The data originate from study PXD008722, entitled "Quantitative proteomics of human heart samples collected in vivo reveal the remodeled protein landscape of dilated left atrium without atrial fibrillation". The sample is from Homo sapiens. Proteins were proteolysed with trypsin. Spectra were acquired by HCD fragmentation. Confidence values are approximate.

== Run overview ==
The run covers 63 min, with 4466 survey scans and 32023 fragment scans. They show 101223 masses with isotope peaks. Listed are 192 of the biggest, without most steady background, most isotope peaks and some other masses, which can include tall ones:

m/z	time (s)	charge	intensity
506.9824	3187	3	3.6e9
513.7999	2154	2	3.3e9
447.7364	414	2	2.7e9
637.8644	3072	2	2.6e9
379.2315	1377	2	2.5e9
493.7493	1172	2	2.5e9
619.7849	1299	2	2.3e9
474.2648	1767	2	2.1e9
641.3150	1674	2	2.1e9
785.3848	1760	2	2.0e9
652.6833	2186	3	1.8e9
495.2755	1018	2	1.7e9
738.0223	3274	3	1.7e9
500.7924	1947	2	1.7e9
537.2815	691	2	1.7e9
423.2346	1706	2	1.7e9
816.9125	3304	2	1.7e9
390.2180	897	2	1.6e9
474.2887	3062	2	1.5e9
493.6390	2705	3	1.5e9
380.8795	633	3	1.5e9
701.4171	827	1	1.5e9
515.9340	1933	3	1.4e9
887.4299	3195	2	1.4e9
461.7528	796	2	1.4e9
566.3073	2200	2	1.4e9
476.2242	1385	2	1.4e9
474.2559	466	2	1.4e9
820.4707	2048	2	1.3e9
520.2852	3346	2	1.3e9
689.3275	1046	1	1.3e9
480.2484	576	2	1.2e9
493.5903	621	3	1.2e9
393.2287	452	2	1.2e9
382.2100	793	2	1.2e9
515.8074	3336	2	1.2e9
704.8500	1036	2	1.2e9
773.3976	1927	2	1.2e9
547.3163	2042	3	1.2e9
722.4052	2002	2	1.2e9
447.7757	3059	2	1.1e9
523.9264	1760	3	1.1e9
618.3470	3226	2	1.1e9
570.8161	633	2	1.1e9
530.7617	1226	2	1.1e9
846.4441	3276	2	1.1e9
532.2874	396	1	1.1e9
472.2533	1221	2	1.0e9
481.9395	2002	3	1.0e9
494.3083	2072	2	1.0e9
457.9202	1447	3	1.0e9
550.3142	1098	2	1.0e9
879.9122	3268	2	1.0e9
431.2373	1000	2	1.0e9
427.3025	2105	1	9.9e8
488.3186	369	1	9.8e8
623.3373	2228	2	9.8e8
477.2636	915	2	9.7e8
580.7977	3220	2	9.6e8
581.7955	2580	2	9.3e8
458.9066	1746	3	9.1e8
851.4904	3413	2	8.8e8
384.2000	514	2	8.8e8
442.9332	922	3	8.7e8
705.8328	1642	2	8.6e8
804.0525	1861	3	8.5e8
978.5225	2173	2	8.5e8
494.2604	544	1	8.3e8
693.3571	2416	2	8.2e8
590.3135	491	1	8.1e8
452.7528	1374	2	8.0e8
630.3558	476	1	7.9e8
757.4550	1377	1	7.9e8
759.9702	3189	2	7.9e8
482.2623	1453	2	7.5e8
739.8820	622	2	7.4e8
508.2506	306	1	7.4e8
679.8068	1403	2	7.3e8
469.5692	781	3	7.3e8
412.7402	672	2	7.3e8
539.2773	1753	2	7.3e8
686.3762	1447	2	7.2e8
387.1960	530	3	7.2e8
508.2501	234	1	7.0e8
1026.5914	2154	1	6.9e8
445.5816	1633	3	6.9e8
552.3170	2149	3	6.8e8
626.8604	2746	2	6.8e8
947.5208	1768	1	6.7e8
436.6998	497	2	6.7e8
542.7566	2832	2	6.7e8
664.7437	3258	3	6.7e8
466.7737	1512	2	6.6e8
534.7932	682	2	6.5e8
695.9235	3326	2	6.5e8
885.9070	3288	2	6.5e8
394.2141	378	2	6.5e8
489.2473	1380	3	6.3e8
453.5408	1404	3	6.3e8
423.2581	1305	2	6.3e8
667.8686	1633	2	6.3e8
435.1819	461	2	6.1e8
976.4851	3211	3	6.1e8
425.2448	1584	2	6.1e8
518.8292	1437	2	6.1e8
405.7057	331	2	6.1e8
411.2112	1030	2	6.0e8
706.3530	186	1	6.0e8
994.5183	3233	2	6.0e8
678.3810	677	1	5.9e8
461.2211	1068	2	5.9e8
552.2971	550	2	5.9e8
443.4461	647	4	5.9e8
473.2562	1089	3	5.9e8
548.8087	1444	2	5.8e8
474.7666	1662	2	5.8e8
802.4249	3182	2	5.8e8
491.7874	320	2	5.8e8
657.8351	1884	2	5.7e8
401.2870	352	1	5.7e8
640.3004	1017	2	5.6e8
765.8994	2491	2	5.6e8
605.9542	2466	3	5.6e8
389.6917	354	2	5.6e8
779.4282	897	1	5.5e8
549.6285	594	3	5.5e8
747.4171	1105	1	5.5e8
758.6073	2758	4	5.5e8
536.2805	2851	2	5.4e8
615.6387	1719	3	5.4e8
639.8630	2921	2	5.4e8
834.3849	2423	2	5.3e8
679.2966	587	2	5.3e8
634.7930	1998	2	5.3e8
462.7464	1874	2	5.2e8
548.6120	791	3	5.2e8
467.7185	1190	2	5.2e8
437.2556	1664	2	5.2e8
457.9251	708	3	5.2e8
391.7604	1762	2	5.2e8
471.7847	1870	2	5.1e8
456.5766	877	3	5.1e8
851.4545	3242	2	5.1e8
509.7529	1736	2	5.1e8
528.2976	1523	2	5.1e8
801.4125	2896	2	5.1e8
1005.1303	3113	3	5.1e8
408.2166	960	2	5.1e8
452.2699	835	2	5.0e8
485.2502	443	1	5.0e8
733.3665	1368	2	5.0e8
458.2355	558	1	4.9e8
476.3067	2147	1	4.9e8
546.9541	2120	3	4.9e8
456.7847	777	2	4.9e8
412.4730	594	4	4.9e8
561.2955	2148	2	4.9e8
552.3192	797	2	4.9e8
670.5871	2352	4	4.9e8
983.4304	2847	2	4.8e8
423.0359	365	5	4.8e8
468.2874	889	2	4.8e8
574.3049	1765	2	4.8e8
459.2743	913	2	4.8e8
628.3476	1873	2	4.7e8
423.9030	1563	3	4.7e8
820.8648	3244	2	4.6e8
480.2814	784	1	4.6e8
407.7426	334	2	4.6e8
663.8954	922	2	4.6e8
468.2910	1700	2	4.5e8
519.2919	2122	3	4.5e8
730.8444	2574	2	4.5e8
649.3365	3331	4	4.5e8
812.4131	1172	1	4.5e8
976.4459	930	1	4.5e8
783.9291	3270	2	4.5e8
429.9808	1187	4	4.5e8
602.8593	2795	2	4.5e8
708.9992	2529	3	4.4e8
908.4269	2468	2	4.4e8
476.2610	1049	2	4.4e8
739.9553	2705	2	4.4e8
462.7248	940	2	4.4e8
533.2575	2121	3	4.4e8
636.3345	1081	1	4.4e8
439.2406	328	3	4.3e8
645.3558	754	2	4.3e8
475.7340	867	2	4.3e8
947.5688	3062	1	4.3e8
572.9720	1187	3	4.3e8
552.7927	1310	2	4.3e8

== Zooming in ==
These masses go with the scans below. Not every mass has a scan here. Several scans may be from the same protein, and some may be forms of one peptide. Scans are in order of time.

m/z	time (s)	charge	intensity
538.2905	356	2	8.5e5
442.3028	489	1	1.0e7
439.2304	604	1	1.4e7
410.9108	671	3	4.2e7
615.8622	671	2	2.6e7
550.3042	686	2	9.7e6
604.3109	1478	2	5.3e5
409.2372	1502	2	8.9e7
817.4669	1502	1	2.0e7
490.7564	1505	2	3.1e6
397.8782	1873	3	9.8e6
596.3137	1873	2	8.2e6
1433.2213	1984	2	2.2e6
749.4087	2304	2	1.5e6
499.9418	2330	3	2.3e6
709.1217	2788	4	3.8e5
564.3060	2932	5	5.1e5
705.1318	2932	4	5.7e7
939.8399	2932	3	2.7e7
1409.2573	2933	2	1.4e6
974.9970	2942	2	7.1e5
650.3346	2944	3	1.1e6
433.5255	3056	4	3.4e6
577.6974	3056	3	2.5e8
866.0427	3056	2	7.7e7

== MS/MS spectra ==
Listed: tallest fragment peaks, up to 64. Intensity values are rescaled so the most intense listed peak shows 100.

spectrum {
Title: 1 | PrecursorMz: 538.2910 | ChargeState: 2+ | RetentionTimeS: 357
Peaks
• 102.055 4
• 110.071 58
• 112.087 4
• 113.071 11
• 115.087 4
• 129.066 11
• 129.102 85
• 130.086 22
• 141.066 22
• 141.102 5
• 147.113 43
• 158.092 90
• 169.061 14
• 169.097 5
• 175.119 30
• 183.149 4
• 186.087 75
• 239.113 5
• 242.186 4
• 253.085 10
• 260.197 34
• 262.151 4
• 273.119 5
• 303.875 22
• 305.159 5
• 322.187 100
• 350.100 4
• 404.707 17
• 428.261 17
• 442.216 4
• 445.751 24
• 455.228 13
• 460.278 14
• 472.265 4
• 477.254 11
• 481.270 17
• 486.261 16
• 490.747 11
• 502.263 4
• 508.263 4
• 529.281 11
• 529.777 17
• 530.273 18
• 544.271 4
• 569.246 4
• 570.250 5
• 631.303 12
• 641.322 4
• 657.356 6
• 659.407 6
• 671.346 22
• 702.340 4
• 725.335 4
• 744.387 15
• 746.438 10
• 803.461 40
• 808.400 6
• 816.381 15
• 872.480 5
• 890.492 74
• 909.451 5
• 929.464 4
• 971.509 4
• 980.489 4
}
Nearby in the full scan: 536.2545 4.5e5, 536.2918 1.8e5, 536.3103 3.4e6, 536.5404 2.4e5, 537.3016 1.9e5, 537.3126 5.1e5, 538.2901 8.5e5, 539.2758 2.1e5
Peptide: NASGSAKAEIK
P(correct): 0.99
From: Titin (TTN, Q8WZ42)
Peak assignments: a2 158.09, y1-H2O 129.10, b2 186.09, y9 890.49, y1 147.11, y8 803.46, y2 260.20, y9++ 445.75, y1-NH3 130.09, y10++ 481.27, prec-NH3++ 529.78, b9 816.38, b2-NH3 169.06, y4 460.28, prec-H2O++ 529.28, y7 746.44, y6 659.41, b3 273.12, y9-H2O 872.48, y2-H2O 242.19, imm E 102.06, b10 929.46, y10-H2O++ 472.27

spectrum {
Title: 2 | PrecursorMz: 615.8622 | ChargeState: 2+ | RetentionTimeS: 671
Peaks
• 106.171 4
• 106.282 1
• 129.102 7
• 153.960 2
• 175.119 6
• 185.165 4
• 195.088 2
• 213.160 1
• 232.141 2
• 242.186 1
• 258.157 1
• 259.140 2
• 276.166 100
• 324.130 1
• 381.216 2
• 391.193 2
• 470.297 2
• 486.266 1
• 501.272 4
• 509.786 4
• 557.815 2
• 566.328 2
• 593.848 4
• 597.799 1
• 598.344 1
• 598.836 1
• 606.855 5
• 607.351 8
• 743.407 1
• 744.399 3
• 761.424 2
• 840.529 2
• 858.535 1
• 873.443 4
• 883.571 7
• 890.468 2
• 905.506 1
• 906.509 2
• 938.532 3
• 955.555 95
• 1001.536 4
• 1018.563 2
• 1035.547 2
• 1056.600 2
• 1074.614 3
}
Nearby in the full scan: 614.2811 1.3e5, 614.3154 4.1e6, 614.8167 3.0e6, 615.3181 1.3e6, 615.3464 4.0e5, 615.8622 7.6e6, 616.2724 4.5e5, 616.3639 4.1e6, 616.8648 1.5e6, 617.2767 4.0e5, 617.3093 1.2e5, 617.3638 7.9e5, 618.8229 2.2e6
Peptide: VLKETIRDTR
P(correct): 0.98
From: Titin (TTN, Q8WZ42)
Peak assignments: y2 276.17, b8 955.56, prec-NH3++ 607.35, y1 175.12, prec-H2O++ 606.86, a2 185.17, y8-NH3 1001.54, y7-NH3 873.44, y8-NH3++ 501.27, y8++ 509.79, b8-NH3 938.53, y6-NH3 744.40, y2-NH3 259.14, b7 840.53, b4 470.30, y6++ 381.22, y7 890.47, y9++ 566.33, y3 391.19, y9-NH3++ 557.82, y8 1018.56, y6 761.42, b9 1056.60, b2 213.16, int LK 242.19, int TIRD 486.27, y2-H2O 258.16

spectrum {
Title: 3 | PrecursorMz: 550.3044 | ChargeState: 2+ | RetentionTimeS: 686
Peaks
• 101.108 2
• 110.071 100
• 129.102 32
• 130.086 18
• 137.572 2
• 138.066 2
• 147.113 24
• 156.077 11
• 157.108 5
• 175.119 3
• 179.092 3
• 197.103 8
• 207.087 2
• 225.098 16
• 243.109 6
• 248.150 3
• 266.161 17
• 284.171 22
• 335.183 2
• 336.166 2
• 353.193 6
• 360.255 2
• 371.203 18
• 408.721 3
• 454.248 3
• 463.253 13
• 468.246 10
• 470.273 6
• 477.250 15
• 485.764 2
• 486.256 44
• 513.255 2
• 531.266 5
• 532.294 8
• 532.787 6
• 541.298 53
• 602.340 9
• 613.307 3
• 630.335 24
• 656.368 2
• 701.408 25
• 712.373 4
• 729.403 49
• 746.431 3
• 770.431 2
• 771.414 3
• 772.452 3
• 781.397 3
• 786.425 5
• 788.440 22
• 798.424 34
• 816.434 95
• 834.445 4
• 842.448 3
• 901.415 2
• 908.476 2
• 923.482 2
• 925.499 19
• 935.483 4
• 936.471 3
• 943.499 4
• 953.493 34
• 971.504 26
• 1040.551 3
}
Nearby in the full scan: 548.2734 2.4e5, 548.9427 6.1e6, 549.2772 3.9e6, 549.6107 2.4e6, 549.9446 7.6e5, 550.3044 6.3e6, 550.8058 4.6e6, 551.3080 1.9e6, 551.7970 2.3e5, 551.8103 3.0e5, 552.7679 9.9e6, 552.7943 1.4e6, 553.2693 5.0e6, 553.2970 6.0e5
Peptide: RTWSVVSHK
P(correct): 0.99
From: Titin (TTN, Q8WZ42)
Peak assignments: imm H 110.07, b7 816.43, prec-H2O++ 541.30, b6 729.40, b7-H2O 798.42, b8 953.49, y1-H2O 129.10, a6 701.41, y1 147.11, b5 630.34, y2 284.17, a7 788.44, a8 925.50, y3 371.20, y1-NH3 130.09, y2-H2O 266.16, int SH 225.10, b8++ 477.25, b8-H2O++ 468.25, a5 602.34, int SH-CO 197.10, y3-H2O 353.19, y4 470.27, b4 531.27, b8-H2O 935.48, y8 943.50, b6-NH3 712.37, b7++ 408.72, b8-NH3 936.47, b5-NH3 613.31, y7 842.45, int SH-H2O 207.09, imm K 101.11, b4-H2O 513.26, y6 656.37

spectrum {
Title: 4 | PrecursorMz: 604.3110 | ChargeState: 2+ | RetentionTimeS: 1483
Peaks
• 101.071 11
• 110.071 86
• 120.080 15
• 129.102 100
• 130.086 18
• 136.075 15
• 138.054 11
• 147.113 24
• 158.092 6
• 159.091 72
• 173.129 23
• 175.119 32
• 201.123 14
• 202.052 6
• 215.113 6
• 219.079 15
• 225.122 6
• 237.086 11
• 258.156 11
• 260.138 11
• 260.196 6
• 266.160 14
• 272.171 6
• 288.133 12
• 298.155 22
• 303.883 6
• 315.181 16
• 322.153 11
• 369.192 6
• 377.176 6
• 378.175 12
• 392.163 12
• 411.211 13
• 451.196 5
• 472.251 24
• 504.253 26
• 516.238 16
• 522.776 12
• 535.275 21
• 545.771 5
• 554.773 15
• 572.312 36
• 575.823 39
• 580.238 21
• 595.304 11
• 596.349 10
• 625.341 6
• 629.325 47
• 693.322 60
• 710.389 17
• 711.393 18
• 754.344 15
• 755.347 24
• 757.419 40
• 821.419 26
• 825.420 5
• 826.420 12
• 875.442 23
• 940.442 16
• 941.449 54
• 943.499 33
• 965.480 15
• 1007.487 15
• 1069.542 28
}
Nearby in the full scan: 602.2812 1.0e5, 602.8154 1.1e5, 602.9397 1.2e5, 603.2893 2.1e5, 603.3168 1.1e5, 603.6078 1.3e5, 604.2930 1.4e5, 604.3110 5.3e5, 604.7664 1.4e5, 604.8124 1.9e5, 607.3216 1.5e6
Peptide: VTWKLEEM(ox)R
P(correct): 0.99
From: Titin (TTN, Q8WZ42)
Peak assignments: imm W 159.09, y5 693.32, y5-CH4SO 629.33, b6 757.42, prec-CH4SO++ 572.31, y7-CH4SO 943.50, y1 175.12, y6 821.42, y7++ 504.25, y7-CH4SO++ 472.25, a2 173.13, y4 580.24, y4-CH4SO 516.24, y7 1007.49, y8++ 554.77, b2 201.12, y6++ 411.21, y8-CH4SO++ 522.78, y2 322.15, prec-H2O++ 595.30, b4++ 258.16, b3-H2O 369.19, y1-NH3 158.09, y8-H2O++ 545.77, y3 451.20

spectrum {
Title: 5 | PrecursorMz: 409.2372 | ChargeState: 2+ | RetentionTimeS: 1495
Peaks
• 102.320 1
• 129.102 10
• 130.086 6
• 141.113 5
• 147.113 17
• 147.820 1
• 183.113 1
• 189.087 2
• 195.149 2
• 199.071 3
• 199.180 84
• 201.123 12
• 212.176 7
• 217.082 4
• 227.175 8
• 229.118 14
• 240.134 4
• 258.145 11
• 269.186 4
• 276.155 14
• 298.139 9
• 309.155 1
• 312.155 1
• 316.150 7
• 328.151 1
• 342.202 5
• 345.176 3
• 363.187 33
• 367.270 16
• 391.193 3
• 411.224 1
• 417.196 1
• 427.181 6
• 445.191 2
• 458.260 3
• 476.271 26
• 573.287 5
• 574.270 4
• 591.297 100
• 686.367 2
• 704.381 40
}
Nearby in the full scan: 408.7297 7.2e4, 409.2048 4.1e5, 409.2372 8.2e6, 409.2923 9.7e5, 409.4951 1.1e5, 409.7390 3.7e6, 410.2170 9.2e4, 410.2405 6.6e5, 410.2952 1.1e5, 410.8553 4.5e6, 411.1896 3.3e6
Peptide: LIDLSEK
P(correct): 0.85
Could also be: LIDISEK 0.10
From: Titin (TTN, Q8WZ42) (or a close relative)
Peak assignments for the first candidate: y5 591.30, a2 199.18, y6 704.38, y3 363.19, y4 476.27, y1 147.11, y2 276.16, int ID 229.12, int LS 201.12, y2-H2O 258.15, y1-H2O 129.10, int DLS-H2O 298.14, b2 227.18, int DLS 316.15, y1-NH3 130.09, y5-H2O 573.29, b3 342.20, int SE 217.08, y5-NH3 574.27, y3-H2O 345.18, y4-H2O 458.26, int SE-H2O 199.07, int DLSE 445.19, int SE-CO 189.09, y6-H2O 686.37, int LS-H2O 183.11

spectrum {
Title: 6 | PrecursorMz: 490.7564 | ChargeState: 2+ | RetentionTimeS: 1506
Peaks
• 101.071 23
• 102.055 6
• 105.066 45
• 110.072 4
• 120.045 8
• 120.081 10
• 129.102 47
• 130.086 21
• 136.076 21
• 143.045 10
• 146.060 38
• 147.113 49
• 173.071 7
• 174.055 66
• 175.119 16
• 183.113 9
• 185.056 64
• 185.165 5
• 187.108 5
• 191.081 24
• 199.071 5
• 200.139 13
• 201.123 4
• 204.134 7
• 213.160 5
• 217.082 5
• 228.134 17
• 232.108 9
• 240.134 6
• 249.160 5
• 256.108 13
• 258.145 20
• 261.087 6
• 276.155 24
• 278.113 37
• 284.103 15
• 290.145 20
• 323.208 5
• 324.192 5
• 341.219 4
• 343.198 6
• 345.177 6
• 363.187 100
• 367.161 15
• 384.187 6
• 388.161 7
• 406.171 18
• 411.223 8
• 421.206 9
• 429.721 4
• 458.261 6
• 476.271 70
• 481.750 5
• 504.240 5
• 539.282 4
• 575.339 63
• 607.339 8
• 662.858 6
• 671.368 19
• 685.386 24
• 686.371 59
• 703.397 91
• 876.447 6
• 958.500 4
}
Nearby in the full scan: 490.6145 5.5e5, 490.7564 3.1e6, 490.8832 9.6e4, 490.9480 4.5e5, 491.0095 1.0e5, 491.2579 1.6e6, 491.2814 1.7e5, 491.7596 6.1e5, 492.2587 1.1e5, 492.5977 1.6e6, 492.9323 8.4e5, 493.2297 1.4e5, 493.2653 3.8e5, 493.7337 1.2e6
Peptide: SW(kyn)QVISEK
P(correct): 0.90
From: Titin (TTN, Q8WZ42)
Peak assignments: y3 363.19, y6 703.40, y4 476.27, y5 575.34, y6-NH3 686.37, y1 147.11, y1-H2O 129.10, b2 278.11, y6-H2O 685.39, y2 276.16, imm Q 101.07, y1-NH3 130.09, y2-H2O 258.15, b3 406.17, int QV 228.13, int QV-CO 200.14, int IS-H2O 183.11, b3-H2O 388.16, y3-H2O 345.18, y7-NH3 876.45, y4-H2O 458.26, imm E 102.06, y6-H2O++ 343.20, int VI-CO 185.17, int SE 217.08, prec-H2O++ 481.75, int SE-H2O 199.07, int VI 213.16, int IS 201.12, int QVI 341.22

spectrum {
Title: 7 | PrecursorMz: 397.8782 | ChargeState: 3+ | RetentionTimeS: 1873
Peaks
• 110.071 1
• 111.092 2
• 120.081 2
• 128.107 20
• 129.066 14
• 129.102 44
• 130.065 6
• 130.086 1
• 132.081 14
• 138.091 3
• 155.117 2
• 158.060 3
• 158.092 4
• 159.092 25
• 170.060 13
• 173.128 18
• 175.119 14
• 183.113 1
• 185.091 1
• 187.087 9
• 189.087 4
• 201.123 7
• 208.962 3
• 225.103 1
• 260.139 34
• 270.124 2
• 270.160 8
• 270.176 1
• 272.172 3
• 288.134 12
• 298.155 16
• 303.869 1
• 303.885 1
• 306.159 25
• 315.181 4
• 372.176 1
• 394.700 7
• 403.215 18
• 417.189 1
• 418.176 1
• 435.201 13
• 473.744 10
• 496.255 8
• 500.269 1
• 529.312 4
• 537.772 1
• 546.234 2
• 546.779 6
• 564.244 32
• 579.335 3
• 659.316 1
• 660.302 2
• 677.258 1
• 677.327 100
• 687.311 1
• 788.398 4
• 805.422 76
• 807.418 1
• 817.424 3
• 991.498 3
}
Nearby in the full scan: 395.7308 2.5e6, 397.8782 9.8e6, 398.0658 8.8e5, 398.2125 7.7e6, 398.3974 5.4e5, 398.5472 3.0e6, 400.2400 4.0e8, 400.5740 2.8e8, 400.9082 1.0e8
Relative to scan 4, this peptide measures about 15.99 Da lighter. The peaks in common include scan 4's b2 and y1. Shifted by that mass: that scan's y2 to 306.16, y3 to 435.20, y4 to 564.24, y5 to 677.33, y6 to 805.42.
Peptide: VTWKLEEMR
P(correct): 0.99
From: Titin (TTN, Q8WZ42)
Peak assignments: y5 677.33, y6 805.42, int TW-CO 260.14, y4 564.24, y2 306.16, imm W 159.09, a2 173.13, y6++ 403.22, y1 175.12, y3 435.20, int TW 288.13, y7++ 496.26, b2 201.12, y6-NH3++ 394.70, y8++ 546.78, int WK 315.18, y6-NH3 788.40, int TWKL 529.31, y1-NH3 158.09, y7 991.50, y4-H2O 546.23, int TW-H2O 270.12, y5-NH3 660.30, y3-NH3 418.18, y5-H2O 659.32, y8-H2O++ 537.77, b2-H2O 183.11, int LEE 372.18, y3-H2O 417.19, int KLEE 500.27

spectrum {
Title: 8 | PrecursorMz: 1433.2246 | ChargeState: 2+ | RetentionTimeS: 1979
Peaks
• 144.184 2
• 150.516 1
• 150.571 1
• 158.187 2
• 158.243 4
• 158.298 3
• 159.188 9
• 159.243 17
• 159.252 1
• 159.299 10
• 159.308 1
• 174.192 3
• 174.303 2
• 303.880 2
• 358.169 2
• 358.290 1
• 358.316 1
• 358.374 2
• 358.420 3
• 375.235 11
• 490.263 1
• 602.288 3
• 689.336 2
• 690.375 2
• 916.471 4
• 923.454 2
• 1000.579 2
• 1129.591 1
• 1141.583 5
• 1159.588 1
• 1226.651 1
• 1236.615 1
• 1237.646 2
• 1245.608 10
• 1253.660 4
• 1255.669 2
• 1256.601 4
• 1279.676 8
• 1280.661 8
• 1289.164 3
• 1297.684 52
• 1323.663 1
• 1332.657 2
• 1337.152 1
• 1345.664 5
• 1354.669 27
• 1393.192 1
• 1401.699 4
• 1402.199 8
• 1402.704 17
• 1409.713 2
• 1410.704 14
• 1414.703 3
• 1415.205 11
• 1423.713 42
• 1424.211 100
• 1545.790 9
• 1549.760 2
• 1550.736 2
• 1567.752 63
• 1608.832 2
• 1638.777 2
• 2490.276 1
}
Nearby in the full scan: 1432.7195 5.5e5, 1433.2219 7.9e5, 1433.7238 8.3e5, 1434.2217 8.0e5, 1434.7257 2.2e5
Peptide: ASEASRPIMAQNPVDAPGRPEVTDVTR via the M+1 peak
P(correct): 0.90
From: Titin (TTN, Q8WZ42)
Peak assignments: prec-NH3++ 1424.21, b15 1567.75, y12 1297.68, prec-H2O++ 1423.71, y3 375.24, b24++ 1245.61, y12-NH3 1280.66, y12-H2O 1279.68, b26++ 1345.66, b12 1256.60, y8 916.47, y24++ 1289.16, b6 602.29, b15-NH3 1550.74, b16 1638.78, y15 1608.83, y6 690.38, y10 1129.59, y4 490.26, y11 1226.65, b26-NH3++ 1337.15

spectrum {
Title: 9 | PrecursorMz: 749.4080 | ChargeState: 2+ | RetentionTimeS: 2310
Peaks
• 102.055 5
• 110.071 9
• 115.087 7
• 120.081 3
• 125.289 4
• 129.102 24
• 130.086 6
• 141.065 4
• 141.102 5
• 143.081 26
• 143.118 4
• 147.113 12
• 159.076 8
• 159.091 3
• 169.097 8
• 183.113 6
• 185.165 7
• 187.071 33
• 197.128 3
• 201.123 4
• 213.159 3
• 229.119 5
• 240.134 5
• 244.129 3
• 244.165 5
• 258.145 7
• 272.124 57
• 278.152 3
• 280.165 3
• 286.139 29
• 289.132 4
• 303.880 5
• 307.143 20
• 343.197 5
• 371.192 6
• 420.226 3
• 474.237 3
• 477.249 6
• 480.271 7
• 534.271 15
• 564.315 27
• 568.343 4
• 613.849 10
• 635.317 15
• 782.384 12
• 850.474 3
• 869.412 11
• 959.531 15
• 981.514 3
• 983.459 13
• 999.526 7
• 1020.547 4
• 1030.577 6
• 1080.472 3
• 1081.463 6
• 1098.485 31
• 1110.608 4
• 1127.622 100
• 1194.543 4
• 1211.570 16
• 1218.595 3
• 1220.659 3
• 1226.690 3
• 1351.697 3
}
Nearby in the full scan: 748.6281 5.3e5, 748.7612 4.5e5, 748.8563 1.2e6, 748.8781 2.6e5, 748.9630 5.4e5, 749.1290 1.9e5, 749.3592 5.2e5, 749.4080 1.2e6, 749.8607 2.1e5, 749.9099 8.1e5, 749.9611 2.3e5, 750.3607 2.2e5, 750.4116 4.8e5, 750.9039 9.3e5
Peptide: AAEVPAPIRDLSMK
P(correct): 0.99
From: Titin (TTN, Q8WZ42)
Peak assignments: y10 1127.62, b3 272.12, y10++ 564.32, b2 143.08, y1-H2O 129.10, y8 959.53, y1 147.11, y11++ 613.85, int PA 169.10, y8++ 480.27, a2 115.09, y9 1030.58, b4 371.19, y1-NH3 130.09, int LS-H2O 183.11, a4 343.20, int EV 229.12, imm E 102.06, int PA-CO 141.10, b10 1020.55, int LS 201.12, b12 1220.66, a3 244.13, b13 1351.70, y2 278.15, y11 1226.69, int VP 197.13
Looks chimeric with: GEVLDNSFTGGIC(cam)K, 2+, precursor 748.86. Ions: b2 187.07, b3 286.14, y2 307.14, y3 420.23, y4 477.25, y5 534.27, y6 635.32, y7 782.38, y8 869.41, y9 983.46, y10 1098.49, y11 1211.57

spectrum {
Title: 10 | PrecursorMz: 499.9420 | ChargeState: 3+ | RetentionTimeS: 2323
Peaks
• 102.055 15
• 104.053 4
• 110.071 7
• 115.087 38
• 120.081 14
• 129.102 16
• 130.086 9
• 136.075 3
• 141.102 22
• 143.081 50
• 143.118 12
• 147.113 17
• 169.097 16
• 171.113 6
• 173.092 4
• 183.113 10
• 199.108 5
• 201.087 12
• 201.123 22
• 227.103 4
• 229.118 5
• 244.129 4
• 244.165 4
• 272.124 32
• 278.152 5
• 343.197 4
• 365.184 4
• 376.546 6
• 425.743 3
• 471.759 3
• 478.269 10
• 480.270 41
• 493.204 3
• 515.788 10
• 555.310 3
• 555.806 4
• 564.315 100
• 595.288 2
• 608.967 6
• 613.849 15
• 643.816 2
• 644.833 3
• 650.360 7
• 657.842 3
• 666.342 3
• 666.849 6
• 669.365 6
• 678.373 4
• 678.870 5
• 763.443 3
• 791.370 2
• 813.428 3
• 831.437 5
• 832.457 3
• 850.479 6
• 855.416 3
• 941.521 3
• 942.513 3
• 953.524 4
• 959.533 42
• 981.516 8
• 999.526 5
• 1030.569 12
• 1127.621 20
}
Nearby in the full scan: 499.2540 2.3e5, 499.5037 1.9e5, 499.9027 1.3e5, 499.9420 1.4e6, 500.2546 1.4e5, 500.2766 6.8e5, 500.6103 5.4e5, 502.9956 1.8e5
The same neutral mass as scan 9, at another charge and at about the same time. Recurring here: scan 9's y1, y2, y8, y8++, y9, y10, y10++ and y11++.
Peptide: AAEVPAPIRDLSMK
P(correct): 0.99
From: Titin (TTN, Q8WZ42)
Peak assignments: y10++ 564.32, b2 143.08, y8 959.53, y8++ 480.27, a2 115.09, b3 272.12, int PA-CO 141.10, int LS 201.12, y10 1127.62, y1 147.11, int PA 169.10, y1-H2O 129.10, y11++ 613.85, imm E 102.06, y9 1030.57, int AE 201.09, y9++ 515.79, int LS-H2O 183.11, y4 478.27, y1-NH3 130.09, int PAPIRD 650.36, y12-H2O++ 669.37, int EV 229.12, y12++ 13C 678.87, y2 278.15, y3 365.18, y10-NH3++ 555.81, imm M 104.05, int AE-CO 173.09, a3 244.13, y12++ 678.37, y10-H2O++ 555.31, y8-NH3 942.51, y8-H2O 941.52, y8-NH3++ 471.76

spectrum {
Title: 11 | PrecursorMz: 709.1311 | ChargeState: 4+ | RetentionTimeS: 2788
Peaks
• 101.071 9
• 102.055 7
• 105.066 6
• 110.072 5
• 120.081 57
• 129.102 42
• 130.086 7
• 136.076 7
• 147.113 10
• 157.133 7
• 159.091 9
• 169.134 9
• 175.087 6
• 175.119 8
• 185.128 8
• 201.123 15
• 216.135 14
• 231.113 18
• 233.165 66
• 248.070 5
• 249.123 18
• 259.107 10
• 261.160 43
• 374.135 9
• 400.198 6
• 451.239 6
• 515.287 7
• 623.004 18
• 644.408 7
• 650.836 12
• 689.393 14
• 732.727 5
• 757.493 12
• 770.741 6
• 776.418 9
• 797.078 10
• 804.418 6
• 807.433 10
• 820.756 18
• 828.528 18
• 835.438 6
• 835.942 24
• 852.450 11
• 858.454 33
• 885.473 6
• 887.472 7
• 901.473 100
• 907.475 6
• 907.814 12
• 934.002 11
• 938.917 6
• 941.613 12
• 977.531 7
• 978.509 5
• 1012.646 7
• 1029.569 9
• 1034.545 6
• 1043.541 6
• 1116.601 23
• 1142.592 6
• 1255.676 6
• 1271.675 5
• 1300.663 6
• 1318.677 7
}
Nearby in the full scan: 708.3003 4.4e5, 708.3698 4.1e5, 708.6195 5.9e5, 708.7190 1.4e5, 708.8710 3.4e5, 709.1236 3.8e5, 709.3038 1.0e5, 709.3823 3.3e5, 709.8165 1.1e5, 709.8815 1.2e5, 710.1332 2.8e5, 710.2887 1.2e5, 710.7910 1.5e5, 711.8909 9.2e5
Peptide: LFIAYQGRPTPTAVW(ox)SKPDSNLSLR
P(correct): 0.30
Could also be: LFIAYQGRP(ox)TPTAVWSKPDSNLSLR 0.05
From: Titin (TTN, Q8WZ42), if the peptide is right
Peak assignments for the first candidate: y8 901.47, a2 233.17, imm F 120.08, b2 261.16, y23+++ 858.45, y10 1116.60, y22+++ 820.76, int LS 201.12, y6 689.39, int SK 216.14, y11-H2O++ 650.84, y24+++ 13C 907.81, y21+++ 797.08, imm W 159.09, imm Q 101.07, y9 1029.57, y1 175.12, int IA 185.13, imm Y 136.08, y9++ 515.29, y11 1318.68, int IA-CO 157.13, y7 804.42, y15-NH3++ 835.44, y8++ 451.24, y11-H2O 1300.66, y24+++ 907.48

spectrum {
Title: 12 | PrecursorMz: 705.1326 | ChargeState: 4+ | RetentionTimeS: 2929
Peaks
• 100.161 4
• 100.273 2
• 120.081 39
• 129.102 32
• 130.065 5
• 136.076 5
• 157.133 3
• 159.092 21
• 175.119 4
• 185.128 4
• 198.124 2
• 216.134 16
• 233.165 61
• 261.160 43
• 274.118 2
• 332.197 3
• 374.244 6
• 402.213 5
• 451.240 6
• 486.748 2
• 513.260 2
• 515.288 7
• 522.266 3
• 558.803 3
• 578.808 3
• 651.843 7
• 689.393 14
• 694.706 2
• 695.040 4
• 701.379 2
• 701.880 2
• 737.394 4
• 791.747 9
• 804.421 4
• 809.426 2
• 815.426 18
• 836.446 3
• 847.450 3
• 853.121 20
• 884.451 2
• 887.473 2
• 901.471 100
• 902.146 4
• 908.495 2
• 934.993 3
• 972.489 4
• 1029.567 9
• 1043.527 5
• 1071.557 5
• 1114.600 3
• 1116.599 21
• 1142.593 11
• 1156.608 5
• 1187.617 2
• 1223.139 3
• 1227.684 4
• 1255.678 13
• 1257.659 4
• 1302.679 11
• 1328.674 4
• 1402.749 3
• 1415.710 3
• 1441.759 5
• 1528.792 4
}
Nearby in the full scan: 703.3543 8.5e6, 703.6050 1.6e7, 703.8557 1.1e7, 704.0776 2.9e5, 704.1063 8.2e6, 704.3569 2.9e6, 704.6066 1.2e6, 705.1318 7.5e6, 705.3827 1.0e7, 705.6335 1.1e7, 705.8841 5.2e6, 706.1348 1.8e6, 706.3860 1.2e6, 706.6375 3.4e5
Peptide: LFIAYQGRPTPTAVWSKPDSNLSLR
P(correct): 0.99
From: Titin (TTN, Q8WZ42)
Peak assignments: y8 901.47, a2 233.17, b2 261.16, imm F 120.08, imm W 159.09, y10 1116.60, y23+++ 853.12, y22+++ 815.43, int SK 216.13, y6 689.39, y11 1302.68, y9 1029.57, y21+++ 791.75, y9++ 515.29, y11++ 651.84, b3 374.24, y8++ 451.24, imm Y 136.08, int WSK 402.21, y24+++ 902.15, y7 804.42, y20+++ 737.39, y19+++ 13C 695.04, y1 175.12, int IA 185.13, int IA-CO 157.13, y10++ 558.80, int FIA 332.20, y17++ 934.99, int WS 274.12, int SK-H2O 198.12, y12++ 13C 701.88, y8-NH3 884.45, y19+++ 694.71, y12++ 701.38

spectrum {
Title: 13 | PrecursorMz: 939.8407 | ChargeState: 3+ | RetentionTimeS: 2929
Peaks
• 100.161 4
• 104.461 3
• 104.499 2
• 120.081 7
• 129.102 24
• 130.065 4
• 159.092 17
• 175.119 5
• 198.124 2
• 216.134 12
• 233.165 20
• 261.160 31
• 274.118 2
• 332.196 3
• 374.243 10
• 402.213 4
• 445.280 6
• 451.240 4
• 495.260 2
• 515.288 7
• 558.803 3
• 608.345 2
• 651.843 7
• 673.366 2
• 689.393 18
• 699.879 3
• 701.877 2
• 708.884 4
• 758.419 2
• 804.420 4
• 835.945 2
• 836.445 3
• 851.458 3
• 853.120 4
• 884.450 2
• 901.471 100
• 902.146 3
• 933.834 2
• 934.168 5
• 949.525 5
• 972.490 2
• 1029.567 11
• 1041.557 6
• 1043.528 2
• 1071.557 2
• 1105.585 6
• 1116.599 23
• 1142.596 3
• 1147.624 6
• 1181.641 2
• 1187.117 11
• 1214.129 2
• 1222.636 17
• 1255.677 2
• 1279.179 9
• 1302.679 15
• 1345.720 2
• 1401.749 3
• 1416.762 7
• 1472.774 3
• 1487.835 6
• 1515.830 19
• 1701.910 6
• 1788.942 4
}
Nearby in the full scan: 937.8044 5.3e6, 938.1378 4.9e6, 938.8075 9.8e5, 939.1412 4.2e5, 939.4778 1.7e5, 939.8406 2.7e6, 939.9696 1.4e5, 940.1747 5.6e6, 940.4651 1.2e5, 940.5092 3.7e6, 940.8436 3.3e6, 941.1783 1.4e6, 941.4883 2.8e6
Same neutral mass as scan 12, in a different charge state and at about the same time. Recurring here: scan 12's y9, y9++, y10, y10++, y11, y11++, y23+++ and y24+++.
Peptide: LFIAYQGRPTPTAVWSKPDSNLSLR
P(correct): 0.99
From: Titin (TTN, Q8WZ42)
Peak assignments: y8 901.47, b2 261.16, y10 1116.60, a2 233.17, b14 1515.83, y6 689.39, imm W 159.09, y22++ 1222.64, y11 1302.68, int SK 216.13, y21++ 1187.12, y9 1029.57, b3 374.24, y23++ 1279.18, y11++ 651.84, imm F 120.08, y9++ 515.29, b13 1416.76, y20++ 1105.59, a14 1487.84, b4 445.28, b10 1147.62, y19++ 1041.56, b15 1701.91, b8 949.53, prec-NH3+++ 934.17, y1 175.12, b13++ 708.88, int WSK 402.21, b16 1788.94, y23+++ 853.12, y8++ 451.24, y7 804.42, b13-H2O++ 699.88, y10++ 558.80, y13 1472.77, int FIA 332.20, y12 1401.75, b15++ 851.46, y24+++ 902.15, y15++ 13C 836.45, b14++ 758.42, prec-H2O+++ 933.83, b12++ 673.37, y22-NH3++ 1214.13, y15++ 835.95, int SK-H2O 198.12, b12 1345.72, y8-NH3 884.45, int WS 274.12, int FIAY 495.26, b5 608.35

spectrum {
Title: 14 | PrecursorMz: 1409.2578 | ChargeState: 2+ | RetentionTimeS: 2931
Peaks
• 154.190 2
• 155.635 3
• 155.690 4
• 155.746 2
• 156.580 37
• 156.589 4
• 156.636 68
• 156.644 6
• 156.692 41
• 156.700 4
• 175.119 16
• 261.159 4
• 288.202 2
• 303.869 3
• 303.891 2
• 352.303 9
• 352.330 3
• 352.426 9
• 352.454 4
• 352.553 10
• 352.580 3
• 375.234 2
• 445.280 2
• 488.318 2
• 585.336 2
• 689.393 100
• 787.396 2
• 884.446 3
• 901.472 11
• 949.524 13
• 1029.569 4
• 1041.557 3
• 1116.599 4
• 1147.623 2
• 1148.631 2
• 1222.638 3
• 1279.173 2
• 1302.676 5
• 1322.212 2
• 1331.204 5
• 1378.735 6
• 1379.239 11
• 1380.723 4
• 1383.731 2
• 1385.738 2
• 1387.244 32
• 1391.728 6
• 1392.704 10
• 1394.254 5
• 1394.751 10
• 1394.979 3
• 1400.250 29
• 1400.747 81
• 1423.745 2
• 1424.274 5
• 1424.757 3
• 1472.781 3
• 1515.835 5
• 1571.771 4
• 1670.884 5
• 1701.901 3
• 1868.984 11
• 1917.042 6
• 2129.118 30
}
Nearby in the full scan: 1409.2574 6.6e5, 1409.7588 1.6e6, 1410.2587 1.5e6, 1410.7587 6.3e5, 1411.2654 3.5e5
Same neutral mass as scan 12, in a different charge state and at about the same time. Shared peaks include that scan's b2, y1, y6, y8, y9, y10 and y11.
Peptide: LFIAYQGRPTPTAVWSKPDSNLSLR
P(correct): 0.99
From: Titin (TTN, Q8WZ42)
Peak assignments: y6 689.39, prec-NH3++ 1400.75, b19 2129.12, prec-H2O++ 1400.25, y1 175.12, b8 949.52, y17 1868.98, y8 901.47, b17 1917.04, y15 1670.88, y11 1302.68, b14 1515.84, y9 1029.57, y10 1116.60, b2 261.16, y8-NH3 884.45, y22++ 1222.64, b15 1701.90, y13 1472.78, y19++ 1041.56, y2 288.20, b4 445.28, y3 375.23, y7-NH3 787.40, b10 13C 1148.63, b10 1147.62, y5-NH3 585.34, y4 488.32, y23++ 1279.17, y12-H2O 1383.73

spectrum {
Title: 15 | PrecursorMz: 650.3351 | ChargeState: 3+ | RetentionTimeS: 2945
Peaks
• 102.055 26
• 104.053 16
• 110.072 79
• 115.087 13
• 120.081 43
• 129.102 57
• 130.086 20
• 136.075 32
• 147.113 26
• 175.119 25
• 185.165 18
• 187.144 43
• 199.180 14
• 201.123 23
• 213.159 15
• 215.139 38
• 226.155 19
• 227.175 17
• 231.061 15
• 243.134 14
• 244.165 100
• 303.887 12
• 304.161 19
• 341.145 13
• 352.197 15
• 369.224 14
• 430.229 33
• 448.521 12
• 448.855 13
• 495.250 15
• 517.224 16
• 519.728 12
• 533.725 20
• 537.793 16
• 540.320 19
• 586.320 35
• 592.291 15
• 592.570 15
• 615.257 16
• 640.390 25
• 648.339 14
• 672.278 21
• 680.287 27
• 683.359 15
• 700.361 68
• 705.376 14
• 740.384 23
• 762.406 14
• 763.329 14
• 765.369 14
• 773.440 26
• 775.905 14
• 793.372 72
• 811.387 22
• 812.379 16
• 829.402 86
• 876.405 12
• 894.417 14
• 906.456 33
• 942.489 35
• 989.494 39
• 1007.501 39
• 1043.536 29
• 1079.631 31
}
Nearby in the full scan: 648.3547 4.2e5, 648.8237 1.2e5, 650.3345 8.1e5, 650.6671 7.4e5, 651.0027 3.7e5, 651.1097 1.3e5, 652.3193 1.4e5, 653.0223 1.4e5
Peptide: N(deam)DTGKYILTIENGVGEPK
P(correct): 0.98
From: Titin (TTN, Q8WZ42)
Peak assignments: y2 244.17, y8 829.40, b7 793.37, y7 700.36, y1-H2O 129.10, int LT-CO 187.14, b9-H2O 989.49, b9 1007.50, int LT 215.14, y6 586.32, y9 942.49, y4 430.23, b8 906.46, imm Y 136.08, y10 1043.54, b6 680.29, imm E 102.06, y1 147.11, y8-H2O 811.39, y1-NH3 130.09, y2-H2O 226.16, int IL 227.18, b5 517.22, y8-NH3 812.38, b2 231.06, b9-H2O++ 495.25, int IE 243.13, int IL-CO 199.18

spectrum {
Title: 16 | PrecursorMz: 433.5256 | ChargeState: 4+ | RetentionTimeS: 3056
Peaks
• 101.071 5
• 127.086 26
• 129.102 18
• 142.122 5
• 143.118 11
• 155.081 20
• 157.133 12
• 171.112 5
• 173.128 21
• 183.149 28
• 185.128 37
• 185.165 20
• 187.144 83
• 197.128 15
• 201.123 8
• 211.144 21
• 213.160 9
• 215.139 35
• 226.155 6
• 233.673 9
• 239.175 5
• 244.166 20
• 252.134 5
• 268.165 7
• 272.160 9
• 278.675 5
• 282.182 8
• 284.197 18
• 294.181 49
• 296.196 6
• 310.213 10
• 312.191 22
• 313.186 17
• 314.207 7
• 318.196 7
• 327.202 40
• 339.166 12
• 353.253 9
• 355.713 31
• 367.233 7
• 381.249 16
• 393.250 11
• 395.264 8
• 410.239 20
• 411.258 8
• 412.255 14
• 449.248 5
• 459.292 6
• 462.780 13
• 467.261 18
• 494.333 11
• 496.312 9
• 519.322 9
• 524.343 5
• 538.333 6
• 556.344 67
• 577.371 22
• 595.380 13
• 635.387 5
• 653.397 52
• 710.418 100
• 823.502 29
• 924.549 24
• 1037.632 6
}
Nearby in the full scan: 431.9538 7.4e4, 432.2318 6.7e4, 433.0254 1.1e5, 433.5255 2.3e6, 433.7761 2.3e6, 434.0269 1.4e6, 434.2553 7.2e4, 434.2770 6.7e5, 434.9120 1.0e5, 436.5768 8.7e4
Peptide: IAVPITVITLGPPSKPK
P(correct): 0.99
From: Titin (TTN, Q8WZ42)
Peak assignments: y7 710.42, int IT-CO 187.14, y5 556.34, y6 653.40, int PIT-H2O 294.18, y6++ 327.20, b2 185.13, int IT 215.14, y7++ 355.71, y8 823.50, int PI-CO 183.15, int GP-CO 127.09, y9 924.55, int PIT 312.19, b6-H2O 577.37, int PI 211.14, int TV-CO 173.13, y2 244.17, int GP 155.08, int PPSK 410.24, int VI-CO 185.17, y1-H2O 129.10, b3 284.20, int PSK 313.19, b4 381.25, int VP 197.13, y8++ 412.26, b6 595.38, y9++ 462.78, a2 157.13, int GPPS 339.17, int AV-CO 143.12, b5 494.33, int VPI 310.21, int VI 213.16, a4 353.25, y10++ 519.32, int TLG 272.16, int TV 201.12, int VPIT 411.26, int ITV 314.21, int AVP 268.17, y6-H2O++ 318.20, y10 1037.63, y2-H2O 226.16, int ITV-H2O 296.20, y5-H2O 538.33, y4 459.29, int GPP 252.13, int PITVI 524.34, y5++ 278.68, int AV 171.11, y6-H2O 635.39

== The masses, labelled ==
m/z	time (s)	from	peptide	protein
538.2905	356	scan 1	NASGSAKAEIK	TTN
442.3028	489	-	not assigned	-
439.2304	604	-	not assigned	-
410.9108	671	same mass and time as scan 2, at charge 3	VLKETIRDTR	TTN
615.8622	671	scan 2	VLKETIRDTR	TTN
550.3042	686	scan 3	RTWSVVSHK	TTN
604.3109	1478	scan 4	VTWKLEEM(ox)R	TTN
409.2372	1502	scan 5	LIDLSEK	TTN (or a close relative)
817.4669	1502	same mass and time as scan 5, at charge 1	LIDLSEK	TTN (or a close relative)
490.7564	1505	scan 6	SW(kyn)QVISEK	TTN
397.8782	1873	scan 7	VTWKLEEMR	TTN
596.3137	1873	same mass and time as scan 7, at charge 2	VTWKLEEMR	TTN
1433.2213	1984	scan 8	ASEASRPIMAQNPVDAPGRPEVTDVTR via the M+1 peak	TTN
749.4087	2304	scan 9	AAEVPAPIRDLSMK	TTN
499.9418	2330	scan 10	AAEVPAPIRDLSMK	TTN
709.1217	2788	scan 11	LFIAYQGRPTPTAVW(ox)SKPDSNLSLR (only a guess)	TTN, if the peptide is right
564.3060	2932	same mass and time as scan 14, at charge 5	LFIAYQGRPTPTAVWSKPDSNLSLR	TTN
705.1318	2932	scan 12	LFIAYQGRPTPTAVWSKPDSNLSLR	TTN
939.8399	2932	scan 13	LFIAYQGRPTPTAVWSKPDSNLSLR	TTN
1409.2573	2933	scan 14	LFIAYQGRPTPTAVWSKPDSNLSLR	TTN
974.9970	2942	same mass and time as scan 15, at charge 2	N(deam)DTGKYILTIENGVGEPK	TTN
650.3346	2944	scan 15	N(deam)DTGKYILTIENGVGEPK	TTN
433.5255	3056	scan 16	IAVPITVITLGPPSKPK	TTN
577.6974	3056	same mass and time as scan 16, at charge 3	IAVPITVITLGPPSKPK	TTN
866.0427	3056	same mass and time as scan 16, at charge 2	IAVPITVITLGPPSKPK	TTN

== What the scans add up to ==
- Scans 1, 2, 3, 4, 5, 6, 7, 8, 9, 10, 12, 13, 14, 15 and 16: 11 peptides of Titin (TTN, Q8WZ42). These scans cover residues 28042-28051, 28264-28281, 28337-28345, 28353-28359, 28386-28399, 28572-28588, 28962-28972, 29304-29328, 29421-29428, 29606-29614 and 29853-29879 of its 34350 residues. 1 of the peptides could also come from a close relative. Scan 11 may belong here too.